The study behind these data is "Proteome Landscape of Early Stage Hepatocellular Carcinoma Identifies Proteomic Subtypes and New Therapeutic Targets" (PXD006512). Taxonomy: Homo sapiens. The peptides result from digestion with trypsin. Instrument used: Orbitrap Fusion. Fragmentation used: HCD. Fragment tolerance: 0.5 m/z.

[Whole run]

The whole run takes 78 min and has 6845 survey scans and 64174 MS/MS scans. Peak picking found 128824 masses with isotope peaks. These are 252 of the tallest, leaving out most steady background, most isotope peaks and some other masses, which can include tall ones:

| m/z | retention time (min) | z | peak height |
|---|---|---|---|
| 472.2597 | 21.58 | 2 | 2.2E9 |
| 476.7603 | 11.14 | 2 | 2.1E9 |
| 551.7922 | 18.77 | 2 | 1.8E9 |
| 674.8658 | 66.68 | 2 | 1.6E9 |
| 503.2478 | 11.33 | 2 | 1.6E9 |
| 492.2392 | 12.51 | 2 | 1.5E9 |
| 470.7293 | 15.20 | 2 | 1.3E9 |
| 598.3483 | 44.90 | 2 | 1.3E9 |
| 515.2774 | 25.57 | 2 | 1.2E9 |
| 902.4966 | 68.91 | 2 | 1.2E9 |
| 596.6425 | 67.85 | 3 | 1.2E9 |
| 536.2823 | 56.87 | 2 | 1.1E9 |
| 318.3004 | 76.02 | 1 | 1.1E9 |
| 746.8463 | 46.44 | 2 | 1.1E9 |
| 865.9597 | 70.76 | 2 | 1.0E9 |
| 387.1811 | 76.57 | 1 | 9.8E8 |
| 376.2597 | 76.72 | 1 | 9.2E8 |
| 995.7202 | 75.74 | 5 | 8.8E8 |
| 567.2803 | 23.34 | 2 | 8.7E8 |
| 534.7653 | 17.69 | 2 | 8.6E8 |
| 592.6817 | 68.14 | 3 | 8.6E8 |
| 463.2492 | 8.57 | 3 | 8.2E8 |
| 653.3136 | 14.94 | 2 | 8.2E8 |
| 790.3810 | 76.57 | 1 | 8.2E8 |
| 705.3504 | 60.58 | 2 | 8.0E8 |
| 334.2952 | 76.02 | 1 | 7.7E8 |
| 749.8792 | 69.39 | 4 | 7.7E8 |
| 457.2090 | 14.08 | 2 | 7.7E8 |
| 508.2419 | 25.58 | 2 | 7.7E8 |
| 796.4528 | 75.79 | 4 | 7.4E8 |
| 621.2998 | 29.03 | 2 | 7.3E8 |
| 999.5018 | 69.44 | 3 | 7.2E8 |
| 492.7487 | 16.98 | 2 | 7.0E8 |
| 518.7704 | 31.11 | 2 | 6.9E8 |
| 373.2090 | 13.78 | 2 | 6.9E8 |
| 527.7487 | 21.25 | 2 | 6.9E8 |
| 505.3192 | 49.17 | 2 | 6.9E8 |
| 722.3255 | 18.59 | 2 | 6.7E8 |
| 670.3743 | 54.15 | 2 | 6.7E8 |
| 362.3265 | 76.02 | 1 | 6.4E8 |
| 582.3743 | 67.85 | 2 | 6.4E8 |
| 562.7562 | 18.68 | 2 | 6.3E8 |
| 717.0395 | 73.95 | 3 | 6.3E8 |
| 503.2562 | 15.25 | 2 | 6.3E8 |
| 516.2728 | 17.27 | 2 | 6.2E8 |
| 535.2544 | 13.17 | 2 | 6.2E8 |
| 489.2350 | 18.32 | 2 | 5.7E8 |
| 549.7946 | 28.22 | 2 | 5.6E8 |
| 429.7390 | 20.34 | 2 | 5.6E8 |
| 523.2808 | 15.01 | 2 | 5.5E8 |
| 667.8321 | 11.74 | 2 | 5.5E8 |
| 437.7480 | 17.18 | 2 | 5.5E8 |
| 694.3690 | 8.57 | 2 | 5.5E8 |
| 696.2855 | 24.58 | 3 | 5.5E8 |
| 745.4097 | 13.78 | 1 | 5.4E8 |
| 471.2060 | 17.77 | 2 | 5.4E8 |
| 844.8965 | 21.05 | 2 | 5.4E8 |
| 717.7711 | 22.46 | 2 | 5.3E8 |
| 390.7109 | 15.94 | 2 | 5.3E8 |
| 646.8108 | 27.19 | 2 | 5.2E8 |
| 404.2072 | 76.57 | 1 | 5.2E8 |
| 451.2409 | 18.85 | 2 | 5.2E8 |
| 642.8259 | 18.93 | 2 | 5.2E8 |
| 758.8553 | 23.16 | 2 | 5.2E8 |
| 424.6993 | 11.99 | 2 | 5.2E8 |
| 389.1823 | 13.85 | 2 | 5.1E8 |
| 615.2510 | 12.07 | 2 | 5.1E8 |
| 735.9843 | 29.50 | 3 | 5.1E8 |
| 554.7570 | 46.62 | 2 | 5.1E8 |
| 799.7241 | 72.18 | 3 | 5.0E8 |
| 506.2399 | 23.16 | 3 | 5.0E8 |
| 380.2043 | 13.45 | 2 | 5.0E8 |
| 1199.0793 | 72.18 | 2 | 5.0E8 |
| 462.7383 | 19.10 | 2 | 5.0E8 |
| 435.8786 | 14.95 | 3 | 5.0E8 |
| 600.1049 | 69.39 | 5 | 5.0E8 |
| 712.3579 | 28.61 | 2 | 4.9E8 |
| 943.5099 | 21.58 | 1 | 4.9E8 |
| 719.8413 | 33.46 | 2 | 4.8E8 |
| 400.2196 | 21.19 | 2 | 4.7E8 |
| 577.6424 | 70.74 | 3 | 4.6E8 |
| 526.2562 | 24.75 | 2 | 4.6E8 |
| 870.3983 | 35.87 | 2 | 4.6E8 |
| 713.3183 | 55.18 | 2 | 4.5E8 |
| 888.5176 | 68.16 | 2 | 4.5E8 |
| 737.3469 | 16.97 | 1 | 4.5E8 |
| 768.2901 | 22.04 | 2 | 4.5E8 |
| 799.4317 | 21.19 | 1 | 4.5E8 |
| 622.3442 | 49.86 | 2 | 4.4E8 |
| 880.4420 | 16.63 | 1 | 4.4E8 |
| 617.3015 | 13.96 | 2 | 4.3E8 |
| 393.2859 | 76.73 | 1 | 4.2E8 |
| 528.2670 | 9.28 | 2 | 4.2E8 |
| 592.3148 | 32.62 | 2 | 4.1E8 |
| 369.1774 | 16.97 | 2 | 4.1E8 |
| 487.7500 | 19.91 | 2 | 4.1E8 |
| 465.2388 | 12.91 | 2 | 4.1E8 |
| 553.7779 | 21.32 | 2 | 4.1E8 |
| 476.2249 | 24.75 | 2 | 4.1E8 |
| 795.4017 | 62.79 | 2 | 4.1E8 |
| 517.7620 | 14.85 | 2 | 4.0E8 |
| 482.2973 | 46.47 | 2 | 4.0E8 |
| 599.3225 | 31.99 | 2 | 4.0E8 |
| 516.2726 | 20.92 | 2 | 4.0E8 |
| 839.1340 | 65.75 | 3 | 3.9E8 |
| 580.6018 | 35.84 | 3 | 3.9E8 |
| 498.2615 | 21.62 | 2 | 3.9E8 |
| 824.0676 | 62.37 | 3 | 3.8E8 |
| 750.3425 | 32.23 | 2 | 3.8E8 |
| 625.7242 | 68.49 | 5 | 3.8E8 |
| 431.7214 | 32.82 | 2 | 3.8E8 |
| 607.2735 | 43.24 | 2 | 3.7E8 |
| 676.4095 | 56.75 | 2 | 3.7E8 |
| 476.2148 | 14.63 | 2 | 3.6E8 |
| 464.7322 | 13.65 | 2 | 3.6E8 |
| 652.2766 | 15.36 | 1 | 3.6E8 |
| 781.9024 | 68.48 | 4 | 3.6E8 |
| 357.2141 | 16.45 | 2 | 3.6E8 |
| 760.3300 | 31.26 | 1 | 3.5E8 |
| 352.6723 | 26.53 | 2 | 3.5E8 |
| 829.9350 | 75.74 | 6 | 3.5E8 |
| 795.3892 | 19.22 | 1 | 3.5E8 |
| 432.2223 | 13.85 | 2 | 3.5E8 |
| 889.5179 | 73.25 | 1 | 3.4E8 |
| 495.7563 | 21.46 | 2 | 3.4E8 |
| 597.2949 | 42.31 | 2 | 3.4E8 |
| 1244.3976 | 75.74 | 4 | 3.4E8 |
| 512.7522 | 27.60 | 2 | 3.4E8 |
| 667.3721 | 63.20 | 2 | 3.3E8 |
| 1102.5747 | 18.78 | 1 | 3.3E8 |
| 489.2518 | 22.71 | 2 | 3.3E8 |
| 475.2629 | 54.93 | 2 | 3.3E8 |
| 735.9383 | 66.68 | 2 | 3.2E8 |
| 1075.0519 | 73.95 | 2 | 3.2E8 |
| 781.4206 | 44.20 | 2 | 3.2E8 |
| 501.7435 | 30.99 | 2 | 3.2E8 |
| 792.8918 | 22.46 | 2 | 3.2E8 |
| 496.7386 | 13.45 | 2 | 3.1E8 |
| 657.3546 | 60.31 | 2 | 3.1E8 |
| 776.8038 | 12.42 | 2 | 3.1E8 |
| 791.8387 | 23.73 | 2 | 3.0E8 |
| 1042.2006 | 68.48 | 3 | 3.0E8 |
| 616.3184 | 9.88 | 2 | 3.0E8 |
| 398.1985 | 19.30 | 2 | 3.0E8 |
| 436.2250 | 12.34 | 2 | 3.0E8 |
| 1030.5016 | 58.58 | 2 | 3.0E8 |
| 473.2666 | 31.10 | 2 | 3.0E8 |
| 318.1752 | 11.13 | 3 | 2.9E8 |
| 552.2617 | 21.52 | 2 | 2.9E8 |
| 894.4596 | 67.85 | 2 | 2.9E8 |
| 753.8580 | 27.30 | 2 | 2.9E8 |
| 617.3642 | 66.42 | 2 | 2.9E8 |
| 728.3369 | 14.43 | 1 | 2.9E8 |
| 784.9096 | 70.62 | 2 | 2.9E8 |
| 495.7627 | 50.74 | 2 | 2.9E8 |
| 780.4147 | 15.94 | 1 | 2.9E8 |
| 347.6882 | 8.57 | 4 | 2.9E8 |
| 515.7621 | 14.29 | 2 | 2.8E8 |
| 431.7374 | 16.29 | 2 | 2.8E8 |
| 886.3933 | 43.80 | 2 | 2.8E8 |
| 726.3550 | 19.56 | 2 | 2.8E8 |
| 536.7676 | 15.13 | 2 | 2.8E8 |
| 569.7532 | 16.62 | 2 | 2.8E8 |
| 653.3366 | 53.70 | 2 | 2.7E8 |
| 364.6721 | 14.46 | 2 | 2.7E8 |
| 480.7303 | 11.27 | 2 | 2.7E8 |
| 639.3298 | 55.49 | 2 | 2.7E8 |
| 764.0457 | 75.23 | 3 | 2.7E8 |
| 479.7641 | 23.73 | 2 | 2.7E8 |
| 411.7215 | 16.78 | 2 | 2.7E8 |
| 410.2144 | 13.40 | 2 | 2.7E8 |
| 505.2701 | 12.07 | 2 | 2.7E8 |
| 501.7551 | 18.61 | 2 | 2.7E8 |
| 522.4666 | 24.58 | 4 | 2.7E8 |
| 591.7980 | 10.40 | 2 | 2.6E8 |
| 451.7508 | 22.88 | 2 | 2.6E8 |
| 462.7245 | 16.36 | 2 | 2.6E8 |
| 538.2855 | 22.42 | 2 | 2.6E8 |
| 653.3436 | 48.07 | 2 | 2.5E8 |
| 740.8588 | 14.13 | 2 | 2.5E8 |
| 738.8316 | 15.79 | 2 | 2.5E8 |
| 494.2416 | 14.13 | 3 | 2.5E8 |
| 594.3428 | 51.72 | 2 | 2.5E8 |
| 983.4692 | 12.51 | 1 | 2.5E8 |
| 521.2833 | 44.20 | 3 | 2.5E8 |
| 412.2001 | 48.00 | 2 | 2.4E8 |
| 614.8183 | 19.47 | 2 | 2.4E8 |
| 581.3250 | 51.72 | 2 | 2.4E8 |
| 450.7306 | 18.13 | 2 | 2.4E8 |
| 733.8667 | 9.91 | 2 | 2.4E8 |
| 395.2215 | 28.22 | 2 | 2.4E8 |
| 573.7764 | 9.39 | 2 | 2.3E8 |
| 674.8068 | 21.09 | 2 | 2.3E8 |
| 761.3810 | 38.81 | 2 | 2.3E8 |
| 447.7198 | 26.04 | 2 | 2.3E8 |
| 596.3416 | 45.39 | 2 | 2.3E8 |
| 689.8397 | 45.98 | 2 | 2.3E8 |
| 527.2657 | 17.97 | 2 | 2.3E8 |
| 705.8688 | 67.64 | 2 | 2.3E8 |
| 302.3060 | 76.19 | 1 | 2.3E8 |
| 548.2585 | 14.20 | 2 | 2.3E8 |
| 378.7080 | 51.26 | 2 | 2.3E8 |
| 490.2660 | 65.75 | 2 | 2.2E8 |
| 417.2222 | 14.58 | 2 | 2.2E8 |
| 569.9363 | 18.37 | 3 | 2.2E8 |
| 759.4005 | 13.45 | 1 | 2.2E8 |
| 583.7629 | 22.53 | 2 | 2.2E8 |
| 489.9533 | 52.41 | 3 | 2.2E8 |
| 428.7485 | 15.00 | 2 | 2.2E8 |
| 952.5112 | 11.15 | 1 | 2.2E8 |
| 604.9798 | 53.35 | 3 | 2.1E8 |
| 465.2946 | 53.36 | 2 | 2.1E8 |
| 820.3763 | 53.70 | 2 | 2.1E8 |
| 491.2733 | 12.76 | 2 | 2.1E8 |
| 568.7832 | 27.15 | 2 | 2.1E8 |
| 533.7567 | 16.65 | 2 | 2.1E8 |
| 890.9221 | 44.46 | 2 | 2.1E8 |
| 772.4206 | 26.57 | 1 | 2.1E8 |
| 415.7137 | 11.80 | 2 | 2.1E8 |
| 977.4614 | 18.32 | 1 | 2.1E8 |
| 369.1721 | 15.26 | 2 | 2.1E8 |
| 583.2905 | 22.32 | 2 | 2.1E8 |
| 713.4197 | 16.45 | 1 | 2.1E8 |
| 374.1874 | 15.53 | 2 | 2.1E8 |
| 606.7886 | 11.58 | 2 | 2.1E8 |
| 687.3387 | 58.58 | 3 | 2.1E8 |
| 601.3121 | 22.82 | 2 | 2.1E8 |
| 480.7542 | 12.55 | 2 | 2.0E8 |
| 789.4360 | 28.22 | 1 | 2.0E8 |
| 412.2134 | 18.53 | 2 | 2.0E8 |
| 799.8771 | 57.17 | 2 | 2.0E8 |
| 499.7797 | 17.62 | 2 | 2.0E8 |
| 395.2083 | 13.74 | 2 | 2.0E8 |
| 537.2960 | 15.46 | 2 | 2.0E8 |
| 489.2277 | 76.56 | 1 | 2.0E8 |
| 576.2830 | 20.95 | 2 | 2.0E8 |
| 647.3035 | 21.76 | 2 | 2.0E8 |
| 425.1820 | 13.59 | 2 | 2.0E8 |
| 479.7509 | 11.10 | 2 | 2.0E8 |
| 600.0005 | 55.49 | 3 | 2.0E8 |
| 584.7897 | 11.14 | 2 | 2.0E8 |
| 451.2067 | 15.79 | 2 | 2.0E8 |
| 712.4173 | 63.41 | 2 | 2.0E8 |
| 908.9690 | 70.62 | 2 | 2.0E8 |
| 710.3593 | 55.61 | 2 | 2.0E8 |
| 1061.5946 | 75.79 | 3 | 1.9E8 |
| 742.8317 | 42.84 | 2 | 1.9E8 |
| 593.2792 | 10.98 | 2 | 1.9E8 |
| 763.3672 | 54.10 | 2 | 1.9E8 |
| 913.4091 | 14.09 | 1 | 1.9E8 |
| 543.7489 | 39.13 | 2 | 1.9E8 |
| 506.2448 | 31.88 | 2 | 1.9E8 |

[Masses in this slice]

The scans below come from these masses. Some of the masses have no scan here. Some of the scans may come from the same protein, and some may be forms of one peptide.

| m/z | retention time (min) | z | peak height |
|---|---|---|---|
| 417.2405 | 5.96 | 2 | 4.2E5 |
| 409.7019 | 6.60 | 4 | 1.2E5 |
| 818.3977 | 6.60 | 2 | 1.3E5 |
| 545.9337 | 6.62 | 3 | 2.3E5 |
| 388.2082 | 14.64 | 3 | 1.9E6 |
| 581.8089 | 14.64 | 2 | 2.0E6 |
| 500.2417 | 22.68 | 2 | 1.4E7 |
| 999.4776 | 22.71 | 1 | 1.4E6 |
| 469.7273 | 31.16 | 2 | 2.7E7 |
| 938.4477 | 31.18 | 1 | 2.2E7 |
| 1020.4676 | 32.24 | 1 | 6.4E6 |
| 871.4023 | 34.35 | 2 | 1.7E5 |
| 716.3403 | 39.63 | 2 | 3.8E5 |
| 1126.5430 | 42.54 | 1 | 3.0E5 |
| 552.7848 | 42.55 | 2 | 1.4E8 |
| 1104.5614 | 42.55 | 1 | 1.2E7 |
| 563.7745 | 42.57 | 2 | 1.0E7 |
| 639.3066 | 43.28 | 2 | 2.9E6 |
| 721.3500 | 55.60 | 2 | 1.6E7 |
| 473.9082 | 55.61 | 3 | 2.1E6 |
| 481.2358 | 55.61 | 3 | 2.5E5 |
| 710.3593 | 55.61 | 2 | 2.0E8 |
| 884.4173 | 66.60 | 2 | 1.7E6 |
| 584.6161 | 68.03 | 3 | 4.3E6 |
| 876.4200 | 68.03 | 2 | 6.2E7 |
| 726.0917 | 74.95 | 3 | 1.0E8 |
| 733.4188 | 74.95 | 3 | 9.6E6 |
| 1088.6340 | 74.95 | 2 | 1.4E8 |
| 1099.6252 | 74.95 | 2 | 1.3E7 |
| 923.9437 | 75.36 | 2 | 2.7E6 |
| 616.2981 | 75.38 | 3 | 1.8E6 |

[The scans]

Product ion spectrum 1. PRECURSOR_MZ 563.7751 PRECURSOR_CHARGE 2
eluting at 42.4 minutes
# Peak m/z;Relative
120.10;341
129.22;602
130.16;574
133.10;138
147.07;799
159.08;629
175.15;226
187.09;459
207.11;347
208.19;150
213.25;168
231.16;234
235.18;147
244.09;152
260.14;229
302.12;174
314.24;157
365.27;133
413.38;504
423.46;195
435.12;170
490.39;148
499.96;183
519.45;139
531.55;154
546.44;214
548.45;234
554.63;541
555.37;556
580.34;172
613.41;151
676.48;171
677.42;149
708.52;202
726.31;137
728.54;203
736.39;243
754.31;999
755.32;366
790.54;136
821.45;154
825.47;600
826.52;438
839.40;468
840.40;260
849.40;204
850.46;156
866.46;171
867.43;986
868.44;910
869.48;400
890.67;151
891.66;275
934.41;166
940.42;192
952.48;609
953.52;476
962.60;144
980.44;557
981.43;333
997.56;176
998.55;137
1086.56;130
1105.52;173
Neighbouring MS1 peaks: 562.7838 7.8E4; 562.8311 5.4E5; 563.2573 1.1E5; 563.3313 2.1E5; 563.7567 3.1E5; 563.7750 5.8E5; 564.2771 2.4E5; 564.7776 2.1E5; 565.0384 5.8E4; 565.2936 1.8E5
Match: EEC[Carbamidomethyl]ALEIIK and a sodium ion in place of a proton (+21.982 Da), position not fixed by the fragments
Estimated confidence: 0.65
Lower-ranked matches: EEFANEFLK (prob. 0.15)
More than one peptide fits the precursor and some of the fragments.
Protein: 11-beta-hydroxysteroid dehydrogenase 1 (HSD11B1, P28845), if the peptide is right
Assignments under the best match: 754.31 (b6) | 867.43 (b7) | 868.44 (y7) | 147.07 (y1) | 980.44 (b8) | 554.63 (precursor-H2O^2) | 869.48 (y7 M+1) | 755.32 (b6 M+1) | 981.43 (b8 M+1) | 231.16 (a2) | 260.14 (y2) | 849.40 (b7-H2O) | 708.52 (y6) | 997.56 (y8) | 726.31 (a6) | 998.55 (y8 M+1)

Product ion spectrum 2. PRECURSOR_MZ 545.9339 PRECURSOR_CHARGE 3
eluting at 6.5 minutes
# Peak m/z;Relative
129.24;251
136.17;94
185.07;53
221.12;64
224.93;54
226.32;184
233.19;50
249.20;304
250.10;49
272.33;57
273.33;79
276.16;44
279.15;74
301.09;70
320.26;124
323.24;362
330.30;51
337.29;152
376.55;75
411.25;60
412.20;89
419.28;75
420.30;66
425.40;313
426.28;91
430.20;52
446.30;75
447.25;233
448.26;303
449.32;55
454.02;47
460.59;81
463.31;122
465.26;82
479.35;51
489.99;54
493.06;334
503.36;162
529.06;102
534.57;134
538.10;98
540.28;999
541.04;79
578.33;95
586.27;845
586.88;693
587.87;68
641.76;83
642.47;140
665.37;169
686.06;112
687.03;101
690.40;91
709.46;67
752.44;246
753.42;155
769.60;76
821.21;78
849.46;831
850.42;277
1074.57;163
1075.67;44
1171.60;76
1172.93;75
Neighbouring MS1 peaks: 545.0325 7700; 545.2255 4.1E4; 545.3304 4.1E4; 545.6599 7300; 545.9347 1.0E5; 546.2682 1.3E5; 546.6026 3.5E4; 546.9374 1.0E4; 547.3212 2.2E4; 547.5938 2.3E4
Match: QHAQPPKPSSDSSGGR
Estimated confidence: 0.99
Protein: TBC domain-containing protein kinase-like protein (TBCK, Q8TEA7)
Assignments: 540.28 (precursor-H2O^3) | 586.27 (y12^2) | 849.46 (y9) | 425.40 (y9^2) | 249.20 (b2-NH3) | 448.26 (b4-NH3) | 850.42 (y9 M+1) | 752.44 (y8) | 447.25 (b4-H2O) | 665.37 (y7) | 1074.57 (y11) | 503.36 (y15^3) | 753.42 (y8 M+1) | 337.29 (b3) | 320.26 (b3-NH3) | 463.31 (y5) | 686.06 (y14^2) | 538.10 (y11^2) | 578.33 (y6) | 465.26 (b4) | 1171.60 (y12) | 446.30 (y5-NH3) | 449.32 (b4-NH3 M+1) | 330.30 (b6^2) | 233.19 (b4^2) | 1075.67 (y11 M+1)

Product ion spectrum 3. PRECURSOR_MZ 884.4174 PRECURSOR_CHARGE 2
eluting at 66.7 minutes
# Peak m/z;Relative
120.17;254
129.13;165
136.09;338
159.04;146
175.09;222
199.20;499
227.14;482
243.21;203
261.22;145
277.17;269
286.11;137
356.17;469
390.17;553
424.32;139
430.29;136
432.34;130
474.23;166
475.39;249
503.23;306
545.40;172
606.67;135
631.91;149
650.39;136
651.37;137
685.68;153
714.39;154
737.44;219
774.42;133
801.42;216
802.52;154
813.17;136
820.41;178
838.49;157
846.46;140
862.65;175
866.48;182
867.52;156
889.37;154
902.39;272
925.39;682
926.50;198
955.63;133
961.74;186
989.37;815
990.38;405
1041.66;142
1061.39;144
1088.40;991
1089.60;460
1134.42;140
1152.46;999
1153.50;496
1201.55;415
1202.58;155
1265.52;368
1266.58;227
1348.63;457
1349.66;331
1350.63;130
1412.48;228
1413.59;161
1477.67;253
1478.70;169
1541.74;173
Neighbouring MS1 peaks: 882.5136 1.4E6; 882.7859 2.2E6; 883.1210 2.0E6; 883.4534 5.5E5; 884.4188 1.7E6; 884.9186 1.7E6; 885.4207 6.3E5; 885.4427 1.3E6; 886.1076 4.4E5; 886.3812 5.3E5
Match: ILEFLYSTSYNM[Oxidation]DR
Estimated confidence: 0.99
Protein: 11-beta-hydroxysteroid dehydrogenase 1 (HSD11B1, P28845)
Assignments: 1152.46 (y9) | 989.37 (y8) | 199.20 (a2) | 1153.50 (y9 M+1) | 227.14 (b2) | 356.17 (b3) | 990.38 (y8 M+1) | 1265.52 (y10) | 136.09 (Imm-Y) | 503.23 (b4) | 902.39 (y7) | 120.17 (Imm-F) | 1412.48 (y11) | 1266.58 (y10 M+1) | 175.09 (y1) | 801.42 (y6) | 866.48 (b7) | 1541.74 (y12) | 1478.70 (b12) | 1413.59 (y11 M+1) | 838.49 (a7) | 714.39 (y5) | 1134.42 (y9-H2O)

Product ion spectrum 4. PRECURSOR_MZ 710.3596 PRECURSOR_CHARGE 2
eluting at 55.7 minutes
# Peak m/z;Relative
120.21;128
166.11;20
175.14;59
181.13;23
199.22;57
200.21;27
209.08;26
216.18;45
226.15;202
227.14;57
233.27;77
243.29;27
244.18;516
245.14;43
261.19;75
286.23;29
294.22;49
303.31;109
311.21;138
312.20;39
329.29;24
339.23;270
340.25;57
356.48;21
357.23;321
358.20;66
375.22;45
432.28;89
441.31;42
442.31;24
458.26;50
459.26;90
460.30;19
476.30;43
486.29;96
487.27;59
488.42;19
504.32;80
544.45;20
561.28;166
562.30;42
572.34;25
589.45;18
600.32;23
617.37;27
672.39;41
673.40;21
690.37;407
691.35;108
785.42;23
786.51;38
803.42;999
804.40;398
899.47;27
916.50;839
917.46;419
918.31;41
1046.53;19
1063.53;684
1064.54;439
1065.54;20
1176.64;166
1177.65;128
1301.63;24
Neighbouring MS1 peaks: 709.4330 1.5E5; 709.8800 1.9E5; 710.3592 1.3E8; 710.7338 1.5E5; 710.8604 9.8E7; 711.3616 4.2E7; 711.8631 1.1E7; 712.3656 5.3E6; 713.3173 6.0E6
Match: ENLFILEEEQR
Estimated confidence: 0.99
Protein: Formimidoyltransferase-cyclodeaminase (FTCD, O95954)
Assignments: 803.42 (y6) | 916.50 (y7) | 1063.53 (y8) | 244.18 (b2) | 1064.54 (y8 M+1) | 917.46 (y7 M+1) | 690.37 (y5) | 804.40 (y6 M+1) | 357.23 (b3) | 339.23 (b3-H2O) | 226.15 (b2-H2O) | 561.28 (y4) | 1176.64 (y9) | 120.21 (Imm-F) | 1177.65 (y9 M+1) | 303.31 (y2) | 691.35 (y5 M+1) | 486.29 (b4-H2O) | 432.28 (y3) | 504.32 (b4) | 358.20 (b3 M+1) | 175.14 (y1) | 216.18 (a2) | 476.30 (a4) | 562.30 (y4 M+1) | 672.39 (y5-H2O) | 786.51 (y6-NH3) | 286.23 (y2-NH3) | 617.37 (b5) | 899.47 (y7-NH3) | 329.29 (a3) | 785.42 (y6-H2O) | 600.32 (b5-NH3) | 1046.53 (y8-NH3)

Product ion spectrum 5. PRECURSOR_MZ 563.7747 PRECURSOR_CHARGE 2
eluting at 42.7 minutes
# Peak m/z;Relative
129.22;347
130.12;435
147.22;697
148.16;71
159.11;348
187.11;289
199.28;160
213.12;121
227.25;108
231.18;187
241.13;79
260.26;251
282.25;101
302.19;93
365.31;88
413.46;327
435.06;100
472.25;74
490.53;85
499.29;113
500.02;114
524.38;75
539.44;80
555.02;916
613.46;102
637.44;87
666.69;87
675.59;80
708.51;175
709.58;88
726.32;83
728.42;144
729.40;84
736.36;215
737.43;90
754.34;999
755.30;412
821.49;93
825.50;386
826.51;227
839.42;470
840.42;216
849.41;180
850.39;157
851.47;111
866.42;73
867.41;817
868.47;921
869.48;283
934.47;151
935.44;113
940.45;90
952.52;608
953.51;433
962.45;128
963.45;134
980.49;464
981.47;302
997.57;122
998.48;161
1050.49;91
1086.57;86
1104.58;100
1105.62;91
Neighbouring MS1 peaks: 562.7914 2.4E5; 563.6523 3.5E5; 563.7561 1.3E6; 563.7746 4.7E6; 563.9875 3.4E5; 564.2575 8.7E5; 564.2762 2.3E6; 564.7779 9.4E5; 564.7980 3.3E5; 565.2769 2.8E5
Match: EEC[Carbamidomethyl]ALEIIK plus a sodium ion in place of a proton (+21.982 Da), site not determined
Estimated confidence: 0.90
Protein: 11-beta-hydroxysteroid dehydrogenase 1 (HSD11B1, P28845)
Assignments: 754.34 (b6) | 868.47 (y7) | 555.02 (precursor-H2O^2) | 867.41 (b7) | 147.22 (y1) | 980.49 (b8) | 130.12 (y1-NH3) | 755.30 (b6 M+1) | 129.22 (y1-H2O) | 981.47 (b8 M+1) | 869.48 (y7 M+1) | 260.26 (y2) | 736.36 (b6-H2O) | 231.18 (a2) | 849.41 (b7-H2O) | 708.51 (y6) | 962.45 (b8-H2O) | 997.57 (y8) | 499.29 (y8^2) | 435.06 (y7^2) | 737.43 (b6-H2O M+1) | 709.58 (y6 M+1) | 637.44 (y5) | 726.32 (a6) | 241.13 (b2-H2O) | 524.38 (y4) | 472.25 (b4-H2O)

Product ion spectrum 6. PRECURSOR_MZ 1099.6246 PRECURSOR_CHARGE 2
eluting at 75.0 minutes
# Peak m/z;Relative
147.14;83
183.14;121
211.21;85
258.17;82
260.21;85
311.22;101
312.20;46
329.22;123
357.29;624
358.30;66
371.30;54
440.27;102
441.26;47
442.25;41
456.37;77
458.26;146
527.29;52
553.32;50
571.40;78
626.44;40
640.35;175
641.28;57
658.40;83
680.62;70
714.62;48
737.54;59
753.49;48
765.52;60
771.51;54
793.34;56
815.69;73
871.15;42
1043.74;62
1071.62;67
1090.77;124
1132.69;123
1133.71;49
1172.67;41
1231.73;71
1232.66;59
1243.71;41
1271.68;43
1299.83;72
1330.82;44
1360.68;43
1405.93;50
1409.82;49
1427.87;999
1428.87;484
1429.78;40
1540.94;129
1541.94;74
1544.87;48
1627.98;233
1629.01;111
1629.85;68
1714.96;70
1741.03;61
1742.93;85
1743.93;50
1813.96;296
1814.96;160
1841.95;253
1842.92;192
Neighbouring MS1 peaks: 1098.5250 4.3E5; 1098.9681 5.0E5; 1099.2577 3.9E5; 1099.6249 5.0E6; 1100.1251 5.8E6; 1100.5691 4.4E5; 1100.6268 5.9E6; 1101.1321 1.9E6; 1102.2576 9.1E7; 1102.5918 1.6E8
Match: not identified

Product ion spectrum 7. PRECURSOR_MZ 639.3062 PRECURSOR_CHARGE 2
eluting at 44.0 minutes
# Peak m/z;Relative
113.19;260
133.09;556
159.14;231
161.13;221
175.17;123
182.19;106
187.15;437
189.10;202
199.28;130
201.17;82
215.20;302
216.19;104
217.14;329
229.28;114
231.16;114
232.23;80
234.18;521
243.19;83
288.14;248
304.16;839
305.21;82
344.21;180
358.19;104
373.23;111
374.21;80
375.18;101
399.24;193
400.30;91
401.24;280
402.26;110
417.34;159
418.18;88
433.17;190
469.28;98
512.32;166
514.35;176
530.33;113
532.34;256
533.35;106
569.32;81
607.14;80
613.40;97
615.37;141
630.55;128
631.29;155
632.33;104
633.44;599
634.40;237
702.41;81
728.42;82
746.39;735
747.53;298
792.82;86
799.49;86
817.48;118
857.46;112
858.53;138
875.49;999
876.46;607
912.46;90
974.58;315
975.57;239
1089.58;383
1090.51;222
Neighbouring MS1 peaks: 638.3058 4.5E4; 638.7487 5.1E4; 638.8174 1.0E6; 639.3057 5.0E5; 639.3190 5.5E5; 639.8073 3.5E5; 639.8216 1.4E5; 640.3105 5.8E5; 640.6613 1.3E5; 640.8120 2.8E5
Match: GMDVELTVEER
Estimated confidence: 0.99
Protein: 14-3-3 protein epsilon (YWHAE, P62258)
Assignments: 875.49 (y7) | 304.16 (b3 or y2) | 746.39 (y6 or b7) | 876.46 (y7 M+1) | 633.44 (y5) | 1089.58 (y9) | 974.58 (y8) | 532.34 (y4) | 975.57 (y8 M+1) | 634.40 (y5 M+1) | 1090.51 (y9 M+1) | 161.13 (a2) | 189.10 (b2) | 433.17 (y3) | 514.35 (y4-H2O or b5-H2O) | 615.37 (y5-H2O) | 630.55 (precursor-H2O^2) | 175.17 (y1) | 817.48 (a8) | 857.46 (y7-H2O) | 533.35 (y4 M+1) | 375.18 (a4) | 728.42 (b7-H2O or y6-H2O)

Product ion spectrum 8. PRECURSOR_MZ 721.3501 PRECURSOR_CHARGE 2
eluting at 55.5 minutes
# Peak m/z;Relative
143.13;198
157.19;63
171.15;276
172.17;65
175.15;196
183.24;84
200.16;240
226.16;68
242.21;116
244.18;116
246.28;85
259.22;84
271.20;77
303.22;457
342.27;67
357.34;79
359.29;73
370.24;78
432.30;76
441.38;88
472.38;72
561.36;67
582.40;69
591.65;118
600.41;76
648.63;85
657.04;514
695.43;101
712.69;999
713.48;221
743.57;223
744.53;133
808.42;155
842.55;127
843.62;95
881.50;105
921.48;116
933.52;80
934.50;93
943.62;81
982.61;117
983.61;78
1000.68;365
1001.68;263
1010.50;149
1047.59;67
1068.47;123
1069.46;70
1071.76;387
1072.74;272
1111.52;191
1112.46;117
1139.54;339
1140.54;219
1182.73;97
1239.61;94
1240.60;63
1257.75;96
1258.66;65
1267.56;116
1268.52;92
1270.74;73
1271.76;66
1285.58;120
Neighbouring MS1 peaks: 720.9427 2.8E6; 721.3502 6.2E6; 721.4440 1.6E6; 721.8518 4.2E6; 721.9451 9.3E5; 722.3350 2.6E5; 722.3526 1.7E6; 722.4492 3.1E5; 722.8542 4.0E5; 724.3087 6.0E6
Relative to scan 4, this peptide measures about 21.98 Da heavier. Shared peaks include that scan's b2, b3, y1, y2, y3 and y4.
Match: ENLFILEEEQR, carrying a sodium ion in place of a proton (+21.982 Da) at an undetermined site
Estimated confidence: 0.90
Protein: Formimidoyltransferase-cyclodeaminase (FTCD, O95954)
Assignments: 712.69 (precursor-H2O^2) | 657.04 (y10^2) | 303.22 (y2) | 1139.54 (b9) | 1140.54 (b9 M+1) | 175.15 (y1) | 1111.52 (a9) | 808.42 (y6-NH3) | 1010.50 (b8) | 921.48 (y7-NH3) | 244.18 (b2) | 1267.56 (b10) | 881.50 (b7) | 1239.61 (a10) | 1268.52 (b10 M+1) | 357.34 (b3) | 432.30 (y3) | 600.41 (b5-NH3) | 226.16 (b2-H2O) | 561.36 (y4) | 157.19 (y1-H2O)

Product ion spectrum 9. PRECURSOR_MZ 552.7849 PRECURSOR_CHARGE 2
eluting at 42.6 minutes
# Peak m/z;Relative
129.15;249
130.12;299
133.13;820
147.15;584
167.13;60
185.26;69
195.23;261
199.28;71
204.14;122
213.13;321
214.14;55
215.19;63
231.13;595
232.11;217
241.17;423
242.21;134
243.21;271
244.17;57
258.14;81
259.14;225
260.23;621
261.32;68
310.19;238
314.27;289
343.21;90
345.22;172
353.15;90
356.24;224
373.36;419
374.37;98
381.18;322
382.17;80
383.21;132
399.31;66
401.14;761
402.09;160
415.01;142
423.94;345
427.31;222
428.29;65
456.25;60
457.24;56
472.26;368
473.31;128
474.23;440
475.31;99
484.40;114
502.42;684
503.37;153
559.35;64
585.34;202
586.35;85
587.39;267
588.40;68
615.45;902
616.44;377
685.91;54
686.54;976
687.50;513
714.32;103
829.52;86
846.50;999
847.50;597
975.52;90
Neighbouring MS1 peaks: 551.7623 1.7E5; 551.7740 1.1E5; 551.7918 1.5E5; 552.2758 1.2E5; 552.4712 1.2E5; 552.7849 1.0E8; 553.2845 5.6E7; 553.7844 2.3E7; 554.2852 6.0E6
Relative to scan 5, this peptide measures about 21.98 Da lighter. Shared peaks include that scan's y1 and y2. Shifted by that mass, divided by the ion's charge: scan 5's y4 to 502.42, y5 to 615.45, y6 to 686.54, y7 to 846.50, y7^2 to 423.94.
Match: EEC[Carbamidomethyl]ALEIIK
Estimated confidence: 0.99
Protein: 11-beta-hydroxysteroid dehydrogenase 1 (HSD11B1, P28845)
Assignments: 846.50 (y7) | 686.54 (y6) | 615.45 (y5) | 401.14 (b3-H2O) | 502.42 (y4) | 260.23 (y2) | 847.50 (y7 M+1) | 231.13 (a2) | 147.15 (y1) | 687.50 (y6 M+1) | 241.17 (b2-H2O) | 373.36 (y3) | 616.44 (y5 M+1) | 423.94 (y7^2) | 130.12 (y1-NH3) | 243.21 (y2-NH3) | 129.15 (y1-H2O) | 259.14 (b2) | 356.24 (y3-NH3) | 585.34 (b5-H2O) | 402.09 (b3-H2O M+1) | 503.37 (y4 M+1) | 714.32 (b6-H2O) | 374.37 (y3 M+1) | 975.52 (y8) | 829.52 (y7-NH3) | 586.35 (b5-H2O M+1)

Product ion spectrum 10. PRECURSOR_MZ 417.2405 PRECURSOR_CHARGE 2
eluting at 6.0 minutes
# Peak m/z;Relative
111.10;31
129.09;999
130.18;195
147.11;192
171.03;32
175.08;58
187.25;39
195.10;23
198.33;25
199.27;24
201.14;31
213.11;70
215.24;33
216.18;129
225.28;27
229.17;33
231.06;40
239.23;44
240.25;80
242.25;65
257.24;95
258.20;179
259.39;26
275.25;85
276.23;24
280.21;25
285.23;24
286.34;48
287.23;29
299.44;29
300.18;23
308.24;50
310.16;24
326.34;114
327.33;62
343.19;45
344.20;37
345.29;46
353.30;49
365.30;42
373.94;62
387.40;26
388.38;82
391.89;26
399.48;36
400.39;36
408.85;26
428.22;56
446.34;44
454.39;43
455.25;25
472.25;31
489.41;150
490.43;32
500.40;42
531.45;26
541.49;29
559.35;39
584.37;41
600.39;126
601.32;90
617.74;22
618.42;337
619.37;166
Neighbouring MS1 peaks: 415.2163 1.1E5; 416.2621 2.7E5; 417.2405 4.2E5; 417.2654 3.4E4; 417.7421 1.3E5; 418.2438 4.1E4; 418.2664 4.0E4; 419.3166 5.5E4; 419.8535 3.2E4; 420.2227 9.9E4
Match: SKETLQK
Estimated confidence: 0.99
Protein: 11-beta-hydroxysteroid dehydrogenase 1 (HSD11B1, P28845)
Assignments: 129.09 (y1-H2O) | 618.42 (y5) | 147.11 (y1) | 258.20 (y2-NH3) | 619.37 (y5 M+1) | 489.41 (y4) | 216.18 (b2) | 600.39 (y5-H2O) | 257.24 (y2-H2O) | 275.25 (y2) | 388.38 (y3) | 345.29 (b3) | 446.34 (b4) | 559.35 (b5) | 490.43 (y4 M+1)

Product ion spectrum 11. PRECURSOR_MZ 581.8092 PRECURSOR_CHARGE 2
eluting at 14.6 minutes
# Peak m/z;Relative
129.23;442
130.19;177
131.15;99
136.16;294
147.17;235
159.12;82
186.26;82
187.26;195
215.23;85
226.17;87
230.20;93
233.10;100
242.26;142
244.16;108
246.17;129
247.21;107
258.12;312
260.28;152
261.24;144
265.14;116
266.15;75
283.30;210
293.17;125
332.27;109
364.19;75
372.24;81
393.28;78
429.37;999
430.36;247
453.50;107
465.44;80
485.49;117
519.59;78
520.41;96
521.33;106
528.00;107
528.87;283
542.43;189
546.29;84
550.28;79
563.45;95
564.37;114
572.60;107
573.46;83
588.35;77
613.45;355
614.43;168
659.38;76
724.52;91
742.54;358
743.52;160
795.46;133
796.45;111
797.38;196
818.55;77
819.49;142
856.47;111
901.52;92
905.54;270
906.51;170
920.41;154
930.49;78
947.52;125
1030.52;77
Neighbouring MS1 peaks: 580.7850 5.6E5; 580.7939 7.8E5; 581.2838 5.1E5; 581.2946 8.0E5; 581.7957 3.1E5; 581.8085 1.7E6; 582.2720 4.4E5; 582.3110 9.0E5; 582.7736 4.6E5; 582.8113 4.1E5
Match: AGEYEALPK[Carbamidomethyl]K
Estimated confidence: 0.90
Protein: Formimidoyltransferase-cyclodeaminase (FTCD, O95954)
Assignments: 429.37 (y3) | 129.23 (b2 or y1-H2O) | 742.54 (y6) | 613.45 (y5) | 258.12 (b3) | 136.16 (Imm-Y) | 905.54 (y7) | 430.36 (y3 M+1) | 147.17 (y1) | 542.43 (y4) | 906.51 (y7 M+1) | 614.43 (y5 M+1) | 743.52 (y6 M+1) | 332.27 (y2) | 453.50 (y7^2) | 230.20 (a3) | 724.52 (y6-H2O) | 550.28 (b5) | 393.28 (a4)

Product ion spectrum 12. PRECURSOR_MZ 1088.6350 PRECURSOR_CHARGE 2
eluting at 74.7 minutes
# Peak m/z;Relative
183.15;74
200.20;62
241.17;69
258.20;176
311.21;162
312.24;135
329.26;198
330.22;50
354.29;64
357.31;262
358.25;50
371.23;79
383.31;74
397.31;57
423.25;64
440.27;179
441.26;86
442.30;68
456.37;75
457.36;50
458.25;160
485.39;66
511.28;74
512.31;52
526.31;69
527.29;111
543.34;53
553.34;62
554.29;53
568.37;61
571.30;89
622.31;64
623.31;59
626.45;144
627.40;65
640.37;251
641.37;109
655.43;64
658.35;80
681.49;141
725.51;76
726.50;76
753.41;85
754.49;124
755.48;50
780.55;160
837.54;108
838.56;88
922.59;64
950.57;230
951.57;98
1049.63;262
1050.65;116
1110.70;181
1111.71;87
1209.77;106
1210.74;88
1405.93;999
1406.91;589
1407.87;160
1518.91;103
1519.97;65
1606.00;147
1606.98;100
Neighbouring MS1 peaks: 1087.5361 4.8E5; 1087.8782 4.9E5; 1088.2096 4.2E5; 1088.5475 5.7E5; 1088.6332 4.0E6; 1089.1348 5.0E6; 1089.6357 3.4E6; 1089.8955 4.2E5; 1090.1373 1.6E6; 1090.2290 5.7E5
Match: EAQELSLPVVGSQLVGLVPLK
Estimated confidence: 0.99
Protein: Formimidoyltransferase-cyclodeaminase (FTCD, O95954)
Assignments: 1405.93 (y14) | 1406.91 (y14 M+1) | 357.31 (y3) | 1049.63 (b10-NH3) | 640.37 (b6-H2O) | 950.57 (b9-NH3) | 329.26 (b3) | 1110.70 (y11) | 440.27 (b4-H2O) | 311.21 (b3-H2O) | 458.25 (b4) | 1606.00 (y16) | 626.45 (y6) | 754.49 (b7-NH3) | 1050.65 (b10-NH3 M+1) | 527.29 (y10^2) | 1209.77 (y12) | 1518.91 (y15) | 1606.98 (y16 M+1) | 951.57 (b9-NH3 M+1) | 571.30 (b5) | 838.56 (y8) | 1111.71 (y11 M+1) | 753.41 (b7-H2O) | 658.35 (b6) | 725.51 (y7) | 456.37 (y4) | 183.15 (b2-H2O) | 627.40 (y6 M+1) | 1519.97 (y15 M+1) | 553.34 (b5-H2O) | 543.34 (a5) | 755.48 (b7-NH3 M+1) | 358.25 (y3 M+1)

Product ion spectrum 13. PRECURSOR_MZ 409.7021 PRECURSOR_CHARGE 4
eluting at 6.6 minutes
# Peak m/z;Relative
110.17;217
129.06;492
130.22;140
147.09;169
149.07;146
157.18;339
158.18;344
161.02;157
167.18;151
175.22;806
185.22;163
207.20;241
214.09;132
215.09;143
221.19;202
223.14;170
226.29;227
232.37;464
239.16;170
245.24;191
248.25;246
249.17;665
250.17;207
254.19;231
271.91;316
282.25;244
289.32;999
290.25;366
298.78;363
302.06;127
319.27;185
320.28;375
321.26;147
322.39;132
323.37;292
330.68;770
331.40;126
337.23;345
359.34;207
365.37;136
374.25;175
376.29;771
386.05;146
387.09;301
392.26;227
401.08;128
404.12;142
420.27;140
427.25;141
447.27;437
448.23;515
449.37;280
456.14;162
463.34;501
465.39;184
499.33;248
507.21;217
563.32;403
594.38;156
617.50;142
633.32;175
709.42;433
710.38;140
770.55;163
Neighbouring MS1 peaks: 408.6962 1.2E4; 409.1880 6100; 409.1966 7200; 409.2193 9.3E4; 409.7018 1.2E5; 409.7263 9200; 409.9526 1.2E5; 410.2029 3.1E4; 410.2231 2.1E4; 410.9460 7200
Same neutral mass as scan 2, in a different charge state and at about the same time. Shared peaks include that scan's b3, b4 and y5.
Match: QHAQPPKPSSDSSGGR
Estimated confidence: 0.99
Protein: TBC domain-containing protein kinase-like protein (TBCK, Q8TEA7)
Assignments: 289.32 (y3) | 175.22 (y1) | 376.29 (y4) | 249.17 (b2-NH3) | 463.34 (y5) | 232.37 (y2 or y5^2) | 447.27 (b4-H2O) | 320.28 (b3-NH3) | 337.23 (b3) | 157.18 (y1-H2O) | 248.25 (b2-H2O) | 110.17 (Imm-H) | 319.27 (b3-H2O) | 465.39 (b4)

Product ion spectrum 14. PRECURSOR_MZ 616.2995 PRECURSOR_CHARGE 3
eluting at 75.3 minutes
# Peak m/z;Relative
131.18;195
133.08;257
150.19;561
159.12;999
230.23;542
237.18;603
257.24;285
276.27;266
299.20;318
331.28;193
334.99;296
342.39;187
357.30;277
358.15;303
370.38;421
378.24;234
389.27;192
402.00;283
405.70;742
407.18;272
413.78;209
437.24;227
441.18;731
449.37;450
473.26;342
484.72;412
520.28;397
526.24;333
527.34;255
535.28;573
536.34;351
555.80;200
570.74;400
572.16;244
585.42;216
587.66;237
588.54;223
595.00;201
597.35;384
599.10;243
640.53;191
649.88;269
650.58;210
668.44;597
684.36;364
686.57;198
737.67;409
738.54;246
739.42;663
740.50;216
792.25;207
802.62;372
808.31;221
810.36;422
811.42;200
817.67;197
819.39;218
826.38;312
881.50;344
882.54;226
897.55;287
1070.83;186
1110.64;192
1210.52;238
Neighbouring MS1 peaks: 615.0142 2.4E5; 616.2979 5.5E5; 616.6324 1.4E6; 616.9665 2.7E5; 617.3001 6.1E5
Match: SAAPGGGSVAAAAAAMGAALGSM
Estimated confidence: 0.99
Protein: Formimidoyltransferase-cyclodeaminase (FTCD, O95954)
Assignments: 159.12 (b2) | 441.18 (b6) | 237.18 (y2) | 150.19 (y1) | 230.23 (b3) | 449.37 (b12^2) | 484.72 (b13^2) | 737.67 (y8) | 520.28 (b14^2) | 684.36 (b9) | 826.38 (b11) | 897.55 (b12) | 407.18 (y4) | 649.88 (b17^2) | 738.54 (y8 M+1) | 808.31 (y9) | 585.42 (b8) | 413.78 (b11^2) | 555.80 (b15^2) | 131.18 (a2) | 1110.64 (b15) | 389.27 (y4-H2O)

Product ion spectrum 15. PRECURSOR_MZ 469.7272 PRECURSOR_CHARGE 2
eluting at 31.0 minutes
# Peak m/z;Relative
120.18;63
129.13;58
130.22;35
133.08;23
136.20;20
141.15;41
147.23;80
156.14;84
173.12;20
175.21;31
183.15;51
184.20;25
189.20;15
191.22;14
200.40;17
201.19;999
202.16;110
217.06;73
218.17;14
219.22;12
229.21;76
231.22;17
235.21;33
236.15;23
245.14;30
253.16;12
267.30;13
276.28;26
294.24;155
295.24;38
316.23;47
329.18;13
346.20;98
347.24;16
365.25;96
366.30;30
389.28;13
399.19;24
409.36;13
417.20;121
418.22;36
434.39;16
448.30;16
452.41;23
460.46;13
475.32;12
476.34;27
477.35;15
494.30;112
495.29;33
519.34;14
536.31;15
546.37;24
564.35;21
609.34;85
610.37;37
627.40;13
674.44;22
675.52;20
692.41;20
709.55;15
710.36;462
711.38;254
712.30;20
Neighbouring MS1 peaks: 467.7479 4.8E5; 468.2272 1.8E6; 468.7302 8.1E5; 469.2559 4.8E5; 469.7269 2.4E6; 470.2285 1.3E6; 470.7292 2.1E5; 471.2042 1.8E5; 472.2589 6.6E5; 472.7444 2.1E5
Match: DITDEAFK
Estimated confidence: 0.99
Protein: Formimidoyltransferase-cyclodeaminase (FTCD, O95954)
Assignments: 201.19 (a2) | 710.36 (y6) | 711.38 (y6 M+1) | 294.24 (y2) | 417.20 (a4) | 494.30 (y4) | 365.25 (y3) | 609.34 (y5) | 147.23 (y1) | 229.21 (b2) | 120.18 (Imm-F) | 129.13 (y1-H2O) | 610.37 (y5 M+1) | 495.29 (y4 M+1) | 366.30 (y3 M+1) | 476.34 (y4-H2O) | 276.28 (y2-H2O) | 692.41 (y6-H2O)

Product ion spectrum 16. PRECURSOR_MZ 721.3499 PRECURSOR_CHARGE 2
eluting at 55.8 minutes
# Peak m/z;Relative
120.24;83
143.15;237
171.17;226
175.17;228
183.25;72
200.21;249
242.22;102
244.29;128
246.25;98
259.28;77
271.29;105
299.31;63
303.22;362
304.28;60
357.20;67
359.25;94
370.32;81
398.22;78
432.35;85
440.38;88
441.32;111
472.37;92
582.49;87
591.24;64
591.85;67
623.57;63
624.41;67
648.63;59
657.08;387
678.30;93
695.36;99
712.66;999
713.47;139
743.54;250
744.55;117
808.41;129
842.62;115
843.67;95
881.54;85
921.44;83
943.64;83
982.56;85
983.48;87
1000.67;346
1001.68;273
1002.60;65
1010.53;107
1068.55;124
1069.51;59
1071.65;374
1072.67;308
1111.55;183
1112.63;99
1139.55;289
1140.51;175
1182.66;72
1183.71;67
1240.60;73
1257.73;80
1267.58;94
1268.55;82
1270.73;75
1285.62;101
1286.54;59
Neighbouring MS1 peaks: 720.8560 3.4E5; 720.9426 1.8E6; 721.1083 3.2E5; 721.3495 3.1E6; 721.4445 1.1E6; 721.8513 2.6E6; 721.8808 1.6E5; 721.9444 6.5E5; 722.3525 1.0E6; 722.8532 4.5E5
Same precursor as scan 8 and at about the same time. Shared peaks include that scan's b7, b8, b9, b10, y1, y2, y3 and y10^2.
Match: ENLFILEEEQR with a sodium ion in place of a proton (+21.982 Da); the site is not settled
Estimated confidence: 0.90
Protein: Formimidoyltransferase-cyclodeaminase (FTCD, O95954)
Assignments: 712.66 (precursor-H2O^2) | 657.08 (y10^2) | 303.22 (y2) | 1139.55 (b9) | 175.17 (y1) | 1111.55 (a9) | 1140.51 (b9 M+1) | 808.41 (y6-NH3) | 1068.55 (y8-NH3) | 1010.53 (b8) | 695.36 (y5-NH3) | 1267.58 (b10) | 982.56 (a8) | 881.54 (b7) | 432.35 (y3) | 921.44 (y7-NH3) | 120.24 (Imm-F) | 1268.55 (b10 M+1) | 357.20 (b3) | 1069.51 (y8-NH3 M+1)

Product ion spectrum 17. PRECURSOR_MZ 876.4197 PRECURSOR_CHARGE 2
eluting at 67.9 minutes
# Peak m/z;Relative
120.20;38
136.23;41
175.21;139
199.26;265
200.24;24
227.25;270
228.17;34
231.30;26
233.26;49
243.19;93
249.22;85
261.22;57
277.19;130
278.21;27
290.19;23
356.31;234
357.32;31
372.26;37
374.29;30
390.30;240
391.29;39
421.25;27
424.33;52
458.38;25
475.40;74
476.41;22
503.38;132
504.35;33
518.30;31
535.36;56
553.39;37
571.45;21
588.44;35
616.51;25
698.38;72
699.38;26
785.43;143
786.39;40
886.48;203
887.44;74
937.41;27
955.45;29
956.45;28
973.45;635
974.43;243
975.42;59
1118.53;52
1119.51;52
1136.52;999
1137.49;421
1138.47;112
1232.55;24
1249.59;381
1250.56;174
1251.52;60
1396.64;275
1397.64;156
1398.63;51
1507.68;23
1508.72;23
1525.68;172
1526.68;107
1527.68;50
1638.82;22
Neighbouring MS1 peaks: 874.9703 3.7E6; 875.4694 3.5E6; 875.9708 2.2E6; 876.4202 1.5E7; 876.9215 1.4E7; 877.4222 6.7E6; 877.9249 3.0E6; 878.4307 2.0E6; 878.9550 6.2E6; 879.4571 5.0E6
Relative to scan 3, the neutral mass is about 16.00 Da lighter. Shared peaks include scan 3's b2, b3, b4 and y1. Shifted by that mass: scan 3's y5 to 698.38, y6 to 785.43, y7 to 886.48, y8 to 973.45, y9 to 1136.52.
Match: ILEFLYSTSYNMDR
Estimated confidence: 0.99
Protein: 11-beta-hydroxysteroid dehydrogenase 1 (HSD11B1, P28845)
Assignments: 1136.52 (y9) | 973.45 (y8) | 1137.49 (y9 M+1) | 1249.59 (y10) | 1396.64 (y11) | 227.25 (b2) | 199.26 (a2) | 974.43 (y8 M+1) | 356.31 (b3) | 886.48 (y7) | 1250.56 (y10 M+1) | 1525.68 (y12) | 1397.64 (y11 M+1) | 785.43 (y6) | 175.21 (y1) | 503.38 (b4) | 1526.68 (y12 M+1) | 887.44 (y7 M+1) | 475.40 (a4) | 698.38 (y5) | 535.36 (y4) | 1118.53 (y9-H2O) | 136.23 (Imm-Y) | 786.39 (y6 M+1) | 120.20 (Imm-F) | 588.44 (a5) | 504.35 (b4 M+1) | 357.32 (b3 M+1) | 518.30 (y4-NH3) | 955.45 (y8-H2O) | 421.25 (y3) | 699.38 (y5 M+1) | 616.51 (b5) | 1232.55 (y10-NH3) | 1507.68 (y12-H2O) | 290.19 (y2) | 1638.82 (y13)

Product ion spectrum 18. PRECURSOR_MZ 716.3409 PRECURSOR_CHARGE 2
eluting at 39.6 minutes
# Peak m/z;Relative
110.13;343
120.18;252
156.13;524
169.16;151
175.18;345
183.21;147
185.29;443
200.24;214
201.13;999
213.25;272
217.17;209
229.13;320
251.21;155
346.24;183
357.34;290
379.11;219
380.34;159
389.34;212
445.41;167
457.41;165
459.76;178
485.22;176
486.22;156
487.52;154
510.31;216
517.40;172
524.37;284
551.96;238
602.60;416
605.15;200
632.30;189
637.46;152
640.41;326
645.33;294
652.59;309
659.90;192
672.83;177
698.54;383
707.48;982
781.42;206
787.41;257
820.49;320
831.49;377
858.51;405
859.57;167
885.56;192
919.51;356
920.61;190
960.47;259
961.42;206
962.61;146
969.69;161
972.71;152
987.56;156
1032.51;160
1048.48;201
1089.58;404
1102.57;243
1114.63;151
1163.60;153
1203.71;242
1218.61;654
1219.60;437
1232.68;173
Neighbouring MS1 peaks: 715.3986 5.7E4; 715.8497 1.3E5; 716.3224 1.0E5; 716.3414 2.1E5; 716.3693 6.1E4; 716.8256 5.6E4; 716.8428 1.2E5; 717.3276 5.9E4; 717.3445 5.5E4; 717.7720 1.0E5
Against scan 15, this peptide measures about 493.23 Da heavier. Recurring here: that scan's b2. Shifted by that mass: scan 15's y1 to 640.41 (y5 here), y2 to 787.41 (y6 here), y3 to 858.51 (y7 here), y4 to 987.56 (y8 here), y5 to 1102.57 (y9 here).
Match: DITDEAFKDQIH
Estimated confidence: 0.99
Protein: Formimidoyltransferase-cyclodeaminase (FTCD, O95954)
Assignments: 201.13 (a2) | 707.48 (precursor-H2O^2) | 156.13 (y1) | 602.60 (y10^2) | 858.51 (y7) | 110.13 (Imm-H) | 640.41 (y5) | 229.13 (b2) | 645.33 (b6) | 787.41 (y6) | 120.18 (Imm-F) | 1102.57 (y9) | 1203.71 (y10) | 551.96 (y9^2) | 859.57 (y7 M+1) | 987.56 (y8) | 251.21 (y2-H2O) | 1163.60 (b10)

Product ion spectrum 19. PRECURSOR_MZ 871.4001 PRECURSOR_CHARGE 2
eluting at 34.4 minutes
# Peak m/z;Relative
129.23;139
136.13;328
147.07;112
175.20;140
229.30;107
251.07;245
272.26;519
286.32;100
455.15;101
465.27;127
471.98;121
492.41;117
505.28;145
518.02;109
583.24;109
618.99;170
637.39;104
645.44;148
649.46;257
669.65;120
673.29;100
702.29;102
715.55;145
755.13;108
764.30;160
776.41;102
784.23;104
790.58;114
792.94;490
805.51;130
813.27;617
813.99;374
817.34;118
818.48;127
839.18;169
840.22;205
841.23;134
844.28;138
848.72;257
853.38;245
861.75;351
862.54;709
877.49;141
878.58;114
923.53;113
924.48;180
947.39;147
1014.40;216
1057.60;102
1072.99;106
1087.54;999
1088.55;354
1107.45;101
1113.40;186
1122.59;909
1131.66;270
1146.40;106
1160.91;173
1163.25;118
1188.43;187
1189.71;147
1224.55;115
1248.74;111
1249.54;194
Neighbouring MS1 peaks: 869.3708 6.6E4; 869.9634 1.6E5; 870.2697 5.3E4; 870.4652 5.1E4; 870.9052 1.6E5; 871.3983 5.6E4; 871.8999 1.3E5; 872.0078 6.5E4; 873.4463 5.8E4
Match: YSSDTTPLLN[Deamidated]GSSQDR
Estimated confidence: 0.80
Protein: Golgi SNAP receptor complex member 1 (GOSR1, O95249), if the peptide is right
Assignments: 1087.54 (y10) | 862.54 (precursor-H2O^2) | 1088.55 (y10 M+1) | 251.07 (b2) | 1188.43 (y11) | 764.30 (y7) | 645.44 (y12^2) | 505.28 (y4) | 877.49 (y8) | 175.20 (y1)

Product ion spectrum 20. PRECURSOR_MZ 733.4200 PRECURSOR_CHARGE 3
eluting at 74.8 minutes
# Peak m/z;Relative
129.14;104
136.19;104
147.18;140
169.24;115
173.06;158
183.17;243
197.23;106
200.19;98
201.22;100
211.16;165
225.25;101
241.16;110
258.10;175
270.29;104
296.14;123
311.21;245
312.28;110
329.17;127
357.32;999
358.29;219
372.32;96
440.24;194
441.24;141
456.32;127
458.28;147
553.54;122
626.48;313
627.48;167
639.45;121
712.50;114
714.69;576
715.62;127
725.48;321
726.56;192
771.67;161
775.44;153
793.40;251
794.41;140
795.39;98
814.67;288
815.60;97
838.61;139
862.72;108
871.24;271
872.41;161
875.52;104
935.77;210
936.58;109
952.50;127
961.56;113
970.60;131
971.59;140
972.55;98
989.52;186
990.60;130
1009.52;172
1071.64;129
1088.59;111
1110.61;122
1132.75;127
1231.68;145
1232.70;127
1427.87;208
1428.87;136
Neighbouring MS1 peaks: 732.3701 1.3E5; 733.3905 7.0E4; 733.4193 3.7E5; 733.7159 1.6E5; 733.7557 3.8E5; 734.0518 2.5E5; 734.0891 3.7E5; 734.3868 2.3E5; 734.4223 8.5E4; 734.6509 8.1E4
Match: none found

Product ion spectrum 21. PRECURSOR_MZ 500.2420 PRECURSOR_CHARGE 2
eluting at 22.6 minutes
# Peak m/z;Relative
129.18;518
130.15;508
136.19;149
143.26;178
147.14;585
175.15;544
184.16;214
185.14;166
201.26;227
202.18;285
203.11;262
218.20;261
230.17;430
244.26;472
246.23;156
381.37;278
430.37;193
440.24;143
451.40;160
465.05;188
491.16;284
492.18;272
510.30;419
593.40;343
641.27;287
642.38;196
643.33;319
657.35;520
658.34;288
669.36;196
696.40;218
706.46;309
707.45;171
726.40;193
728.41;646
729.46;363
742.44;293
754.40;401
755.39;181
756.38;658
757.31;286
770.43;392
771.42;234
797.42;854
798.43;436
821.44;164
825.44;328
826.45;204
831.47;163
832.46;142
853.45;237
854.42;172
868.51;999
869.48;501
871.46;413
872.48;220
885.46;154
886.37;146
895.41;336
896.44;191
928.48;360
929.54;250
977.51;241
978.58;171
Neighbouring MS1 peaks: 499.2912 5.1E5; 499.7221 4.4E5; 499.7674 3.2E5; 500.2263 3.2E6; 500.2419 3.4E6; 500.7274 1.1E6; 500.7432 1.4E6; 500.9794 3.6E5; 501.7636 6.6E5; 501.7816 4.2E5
Match: AGEYEALPK + a sodium ion in place of a proton (+21.982 Da) (site open)
Estimated confidence: 0.90
Protein: Formimidoyltransferase-cyclodeaminase (FTCD, O95954)
Assignments: 756.38 (b7) | 147.14 (y1) | 129.18 (b2 or y1-H2O) | 244.26 (y2) | 230.17 (a3) | 871.46 (y7) | 928.48 (y8) | 643.33 (b6) | 742.44 (y6) | 757.31 (b7 M+1) | 491.16 (precursor-H2O^2) | 929.54 (y8 M+1) | 853.45 (b8) | 872.48 (y7 M+1) | 465.05 (y8^2) | 136.19 (Imm-Y)

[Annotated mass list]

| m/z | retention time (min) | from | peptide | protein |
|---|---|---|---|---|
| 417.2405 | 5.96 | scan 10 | SKETLQK | HSD11B1 |
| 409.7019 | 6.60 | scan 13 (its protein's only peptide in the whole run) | QHAQPPKPSSDSSGGR | TBCK (rests on one peptide) |
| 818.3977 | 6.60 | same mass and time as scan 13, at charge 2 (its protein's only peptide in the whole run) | QHAQPPKPSSDSSGGR | TBCK (rests on one peptide) |
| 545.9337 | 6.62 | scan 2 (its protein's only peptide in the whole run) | QHAQPPKPSSDSSGGR | TBCK (rests on one peptide) |
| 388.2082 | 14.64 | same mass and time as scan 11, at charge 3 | AGEYEALPK[Carbamidomethyl]K | FTCD |
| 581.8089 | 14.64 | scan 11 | AGEYEALPK[Carbamidomethyl]K | FTCD |
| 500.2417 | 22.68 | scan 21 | AGEYEALPK and a sodium ion in place of a proton (+21.982 Da), position not fixed by the fragments | FTCD |
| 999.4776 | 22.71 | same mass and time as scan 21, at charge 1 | AGEYEALPK, carrying a sodium ion in place of a proton (+21.982 Da) at an undetermined site | FTCD |
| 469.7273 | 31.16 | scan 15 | DITDEAFK | FTCD |
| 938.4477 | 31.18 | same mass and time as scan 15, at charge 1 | DITDEAFK | FTCD |
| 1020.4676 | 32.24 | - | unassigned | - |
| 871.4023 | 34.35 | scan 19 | YSSDTTPLLN[Deamidated]GSSQDR (uncertain) | GOSR1, if the peptide is right |
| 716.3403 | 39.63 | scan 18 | DITDEAFKDQIH | FTCD |
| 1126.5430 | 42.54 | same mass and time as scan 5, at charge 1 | EEC[Carbamidomethyl]ALEIIK with a sodium ion in place of a proton (+21.982 Da) (unlocalised) | HSD11B1 |
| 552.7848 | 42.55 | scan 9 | EEC[Carbamidomethyl]ALEIIK | HSD11B1 |
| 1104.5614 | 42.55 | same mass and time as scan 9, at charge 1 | EEC[Carbamidomethyl]ALEIIK | HSD11B1 |
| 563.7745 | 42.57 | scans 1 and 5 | EEC[Carbamidomethyl]ALEIIK plus a sodium ion in place of a proton (+21.982 Da), site not determined | HSD11B1 |
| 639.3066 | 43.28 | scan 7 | GMDVELTVEER | YWHAE |
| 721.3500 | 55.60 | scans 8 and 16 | ENLFILEEEQR, carrying a sodium ion in place of a proton (+21.982 Da) at an undetermined site | FTCD |
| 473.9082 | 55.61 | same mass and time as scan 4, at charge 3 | ENLFILEEEQR | FTCD |
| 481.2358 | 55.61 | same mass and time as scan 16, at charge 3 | ENLFILEEEQR + a sodium ion in place of a proton (+21.982 Da) (site open) | FTCD |
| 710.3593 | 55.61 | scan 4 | ENLFILEEEQR | FTCD |
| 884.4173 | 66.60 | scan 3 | ILEFLYSTSYNM[Oxidation]DR | HSD11B1 |
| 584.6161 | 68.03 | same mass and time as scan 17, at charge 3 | ILEFLYSTSYNMDR | HSD11B1 |
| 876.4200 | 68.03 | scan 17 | ILEFLYSTSYNMDR | HSD11B1 |
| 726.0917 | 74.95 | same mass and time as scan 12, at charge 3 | EAQELSLPVVGSQLVGLVPLK | FTCD |
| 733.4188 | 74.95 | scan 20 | unassigned | - |
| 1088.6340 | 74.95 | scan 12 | EAQELSLPVVGSQLVGLVPLK | FTCD |
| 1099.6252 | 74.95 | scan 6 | unassigned | - |
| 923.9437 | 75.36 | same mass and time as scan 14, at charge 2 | SAAPGGGSVAAAAAAMGAALGSM | FTCD |
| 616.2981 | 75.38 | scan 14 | SAAPGGGSVAAAAAAMGAALGSM | FTCD |

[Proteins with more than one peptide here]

- Scans 3, 5, 9, 10 and 17: 3 peptides of 11-beta-hydroxysteroid dehydrogenase 1 (HSD11B1, P28845). These scans cover residues 67-73, 239-247 and 275-288 of its 292 residues. Scan 1 may belong here too.
- Scans 4, 8, 11, 12, 14, 15, 16, 18 and 21: 7 peptides of Formimidoyltransferase-cyclodeaminase (FTCD, O95954). These scans cover residues 143-152, 256-276, 289-299, 351-373 and 504-515 of its 541 residues.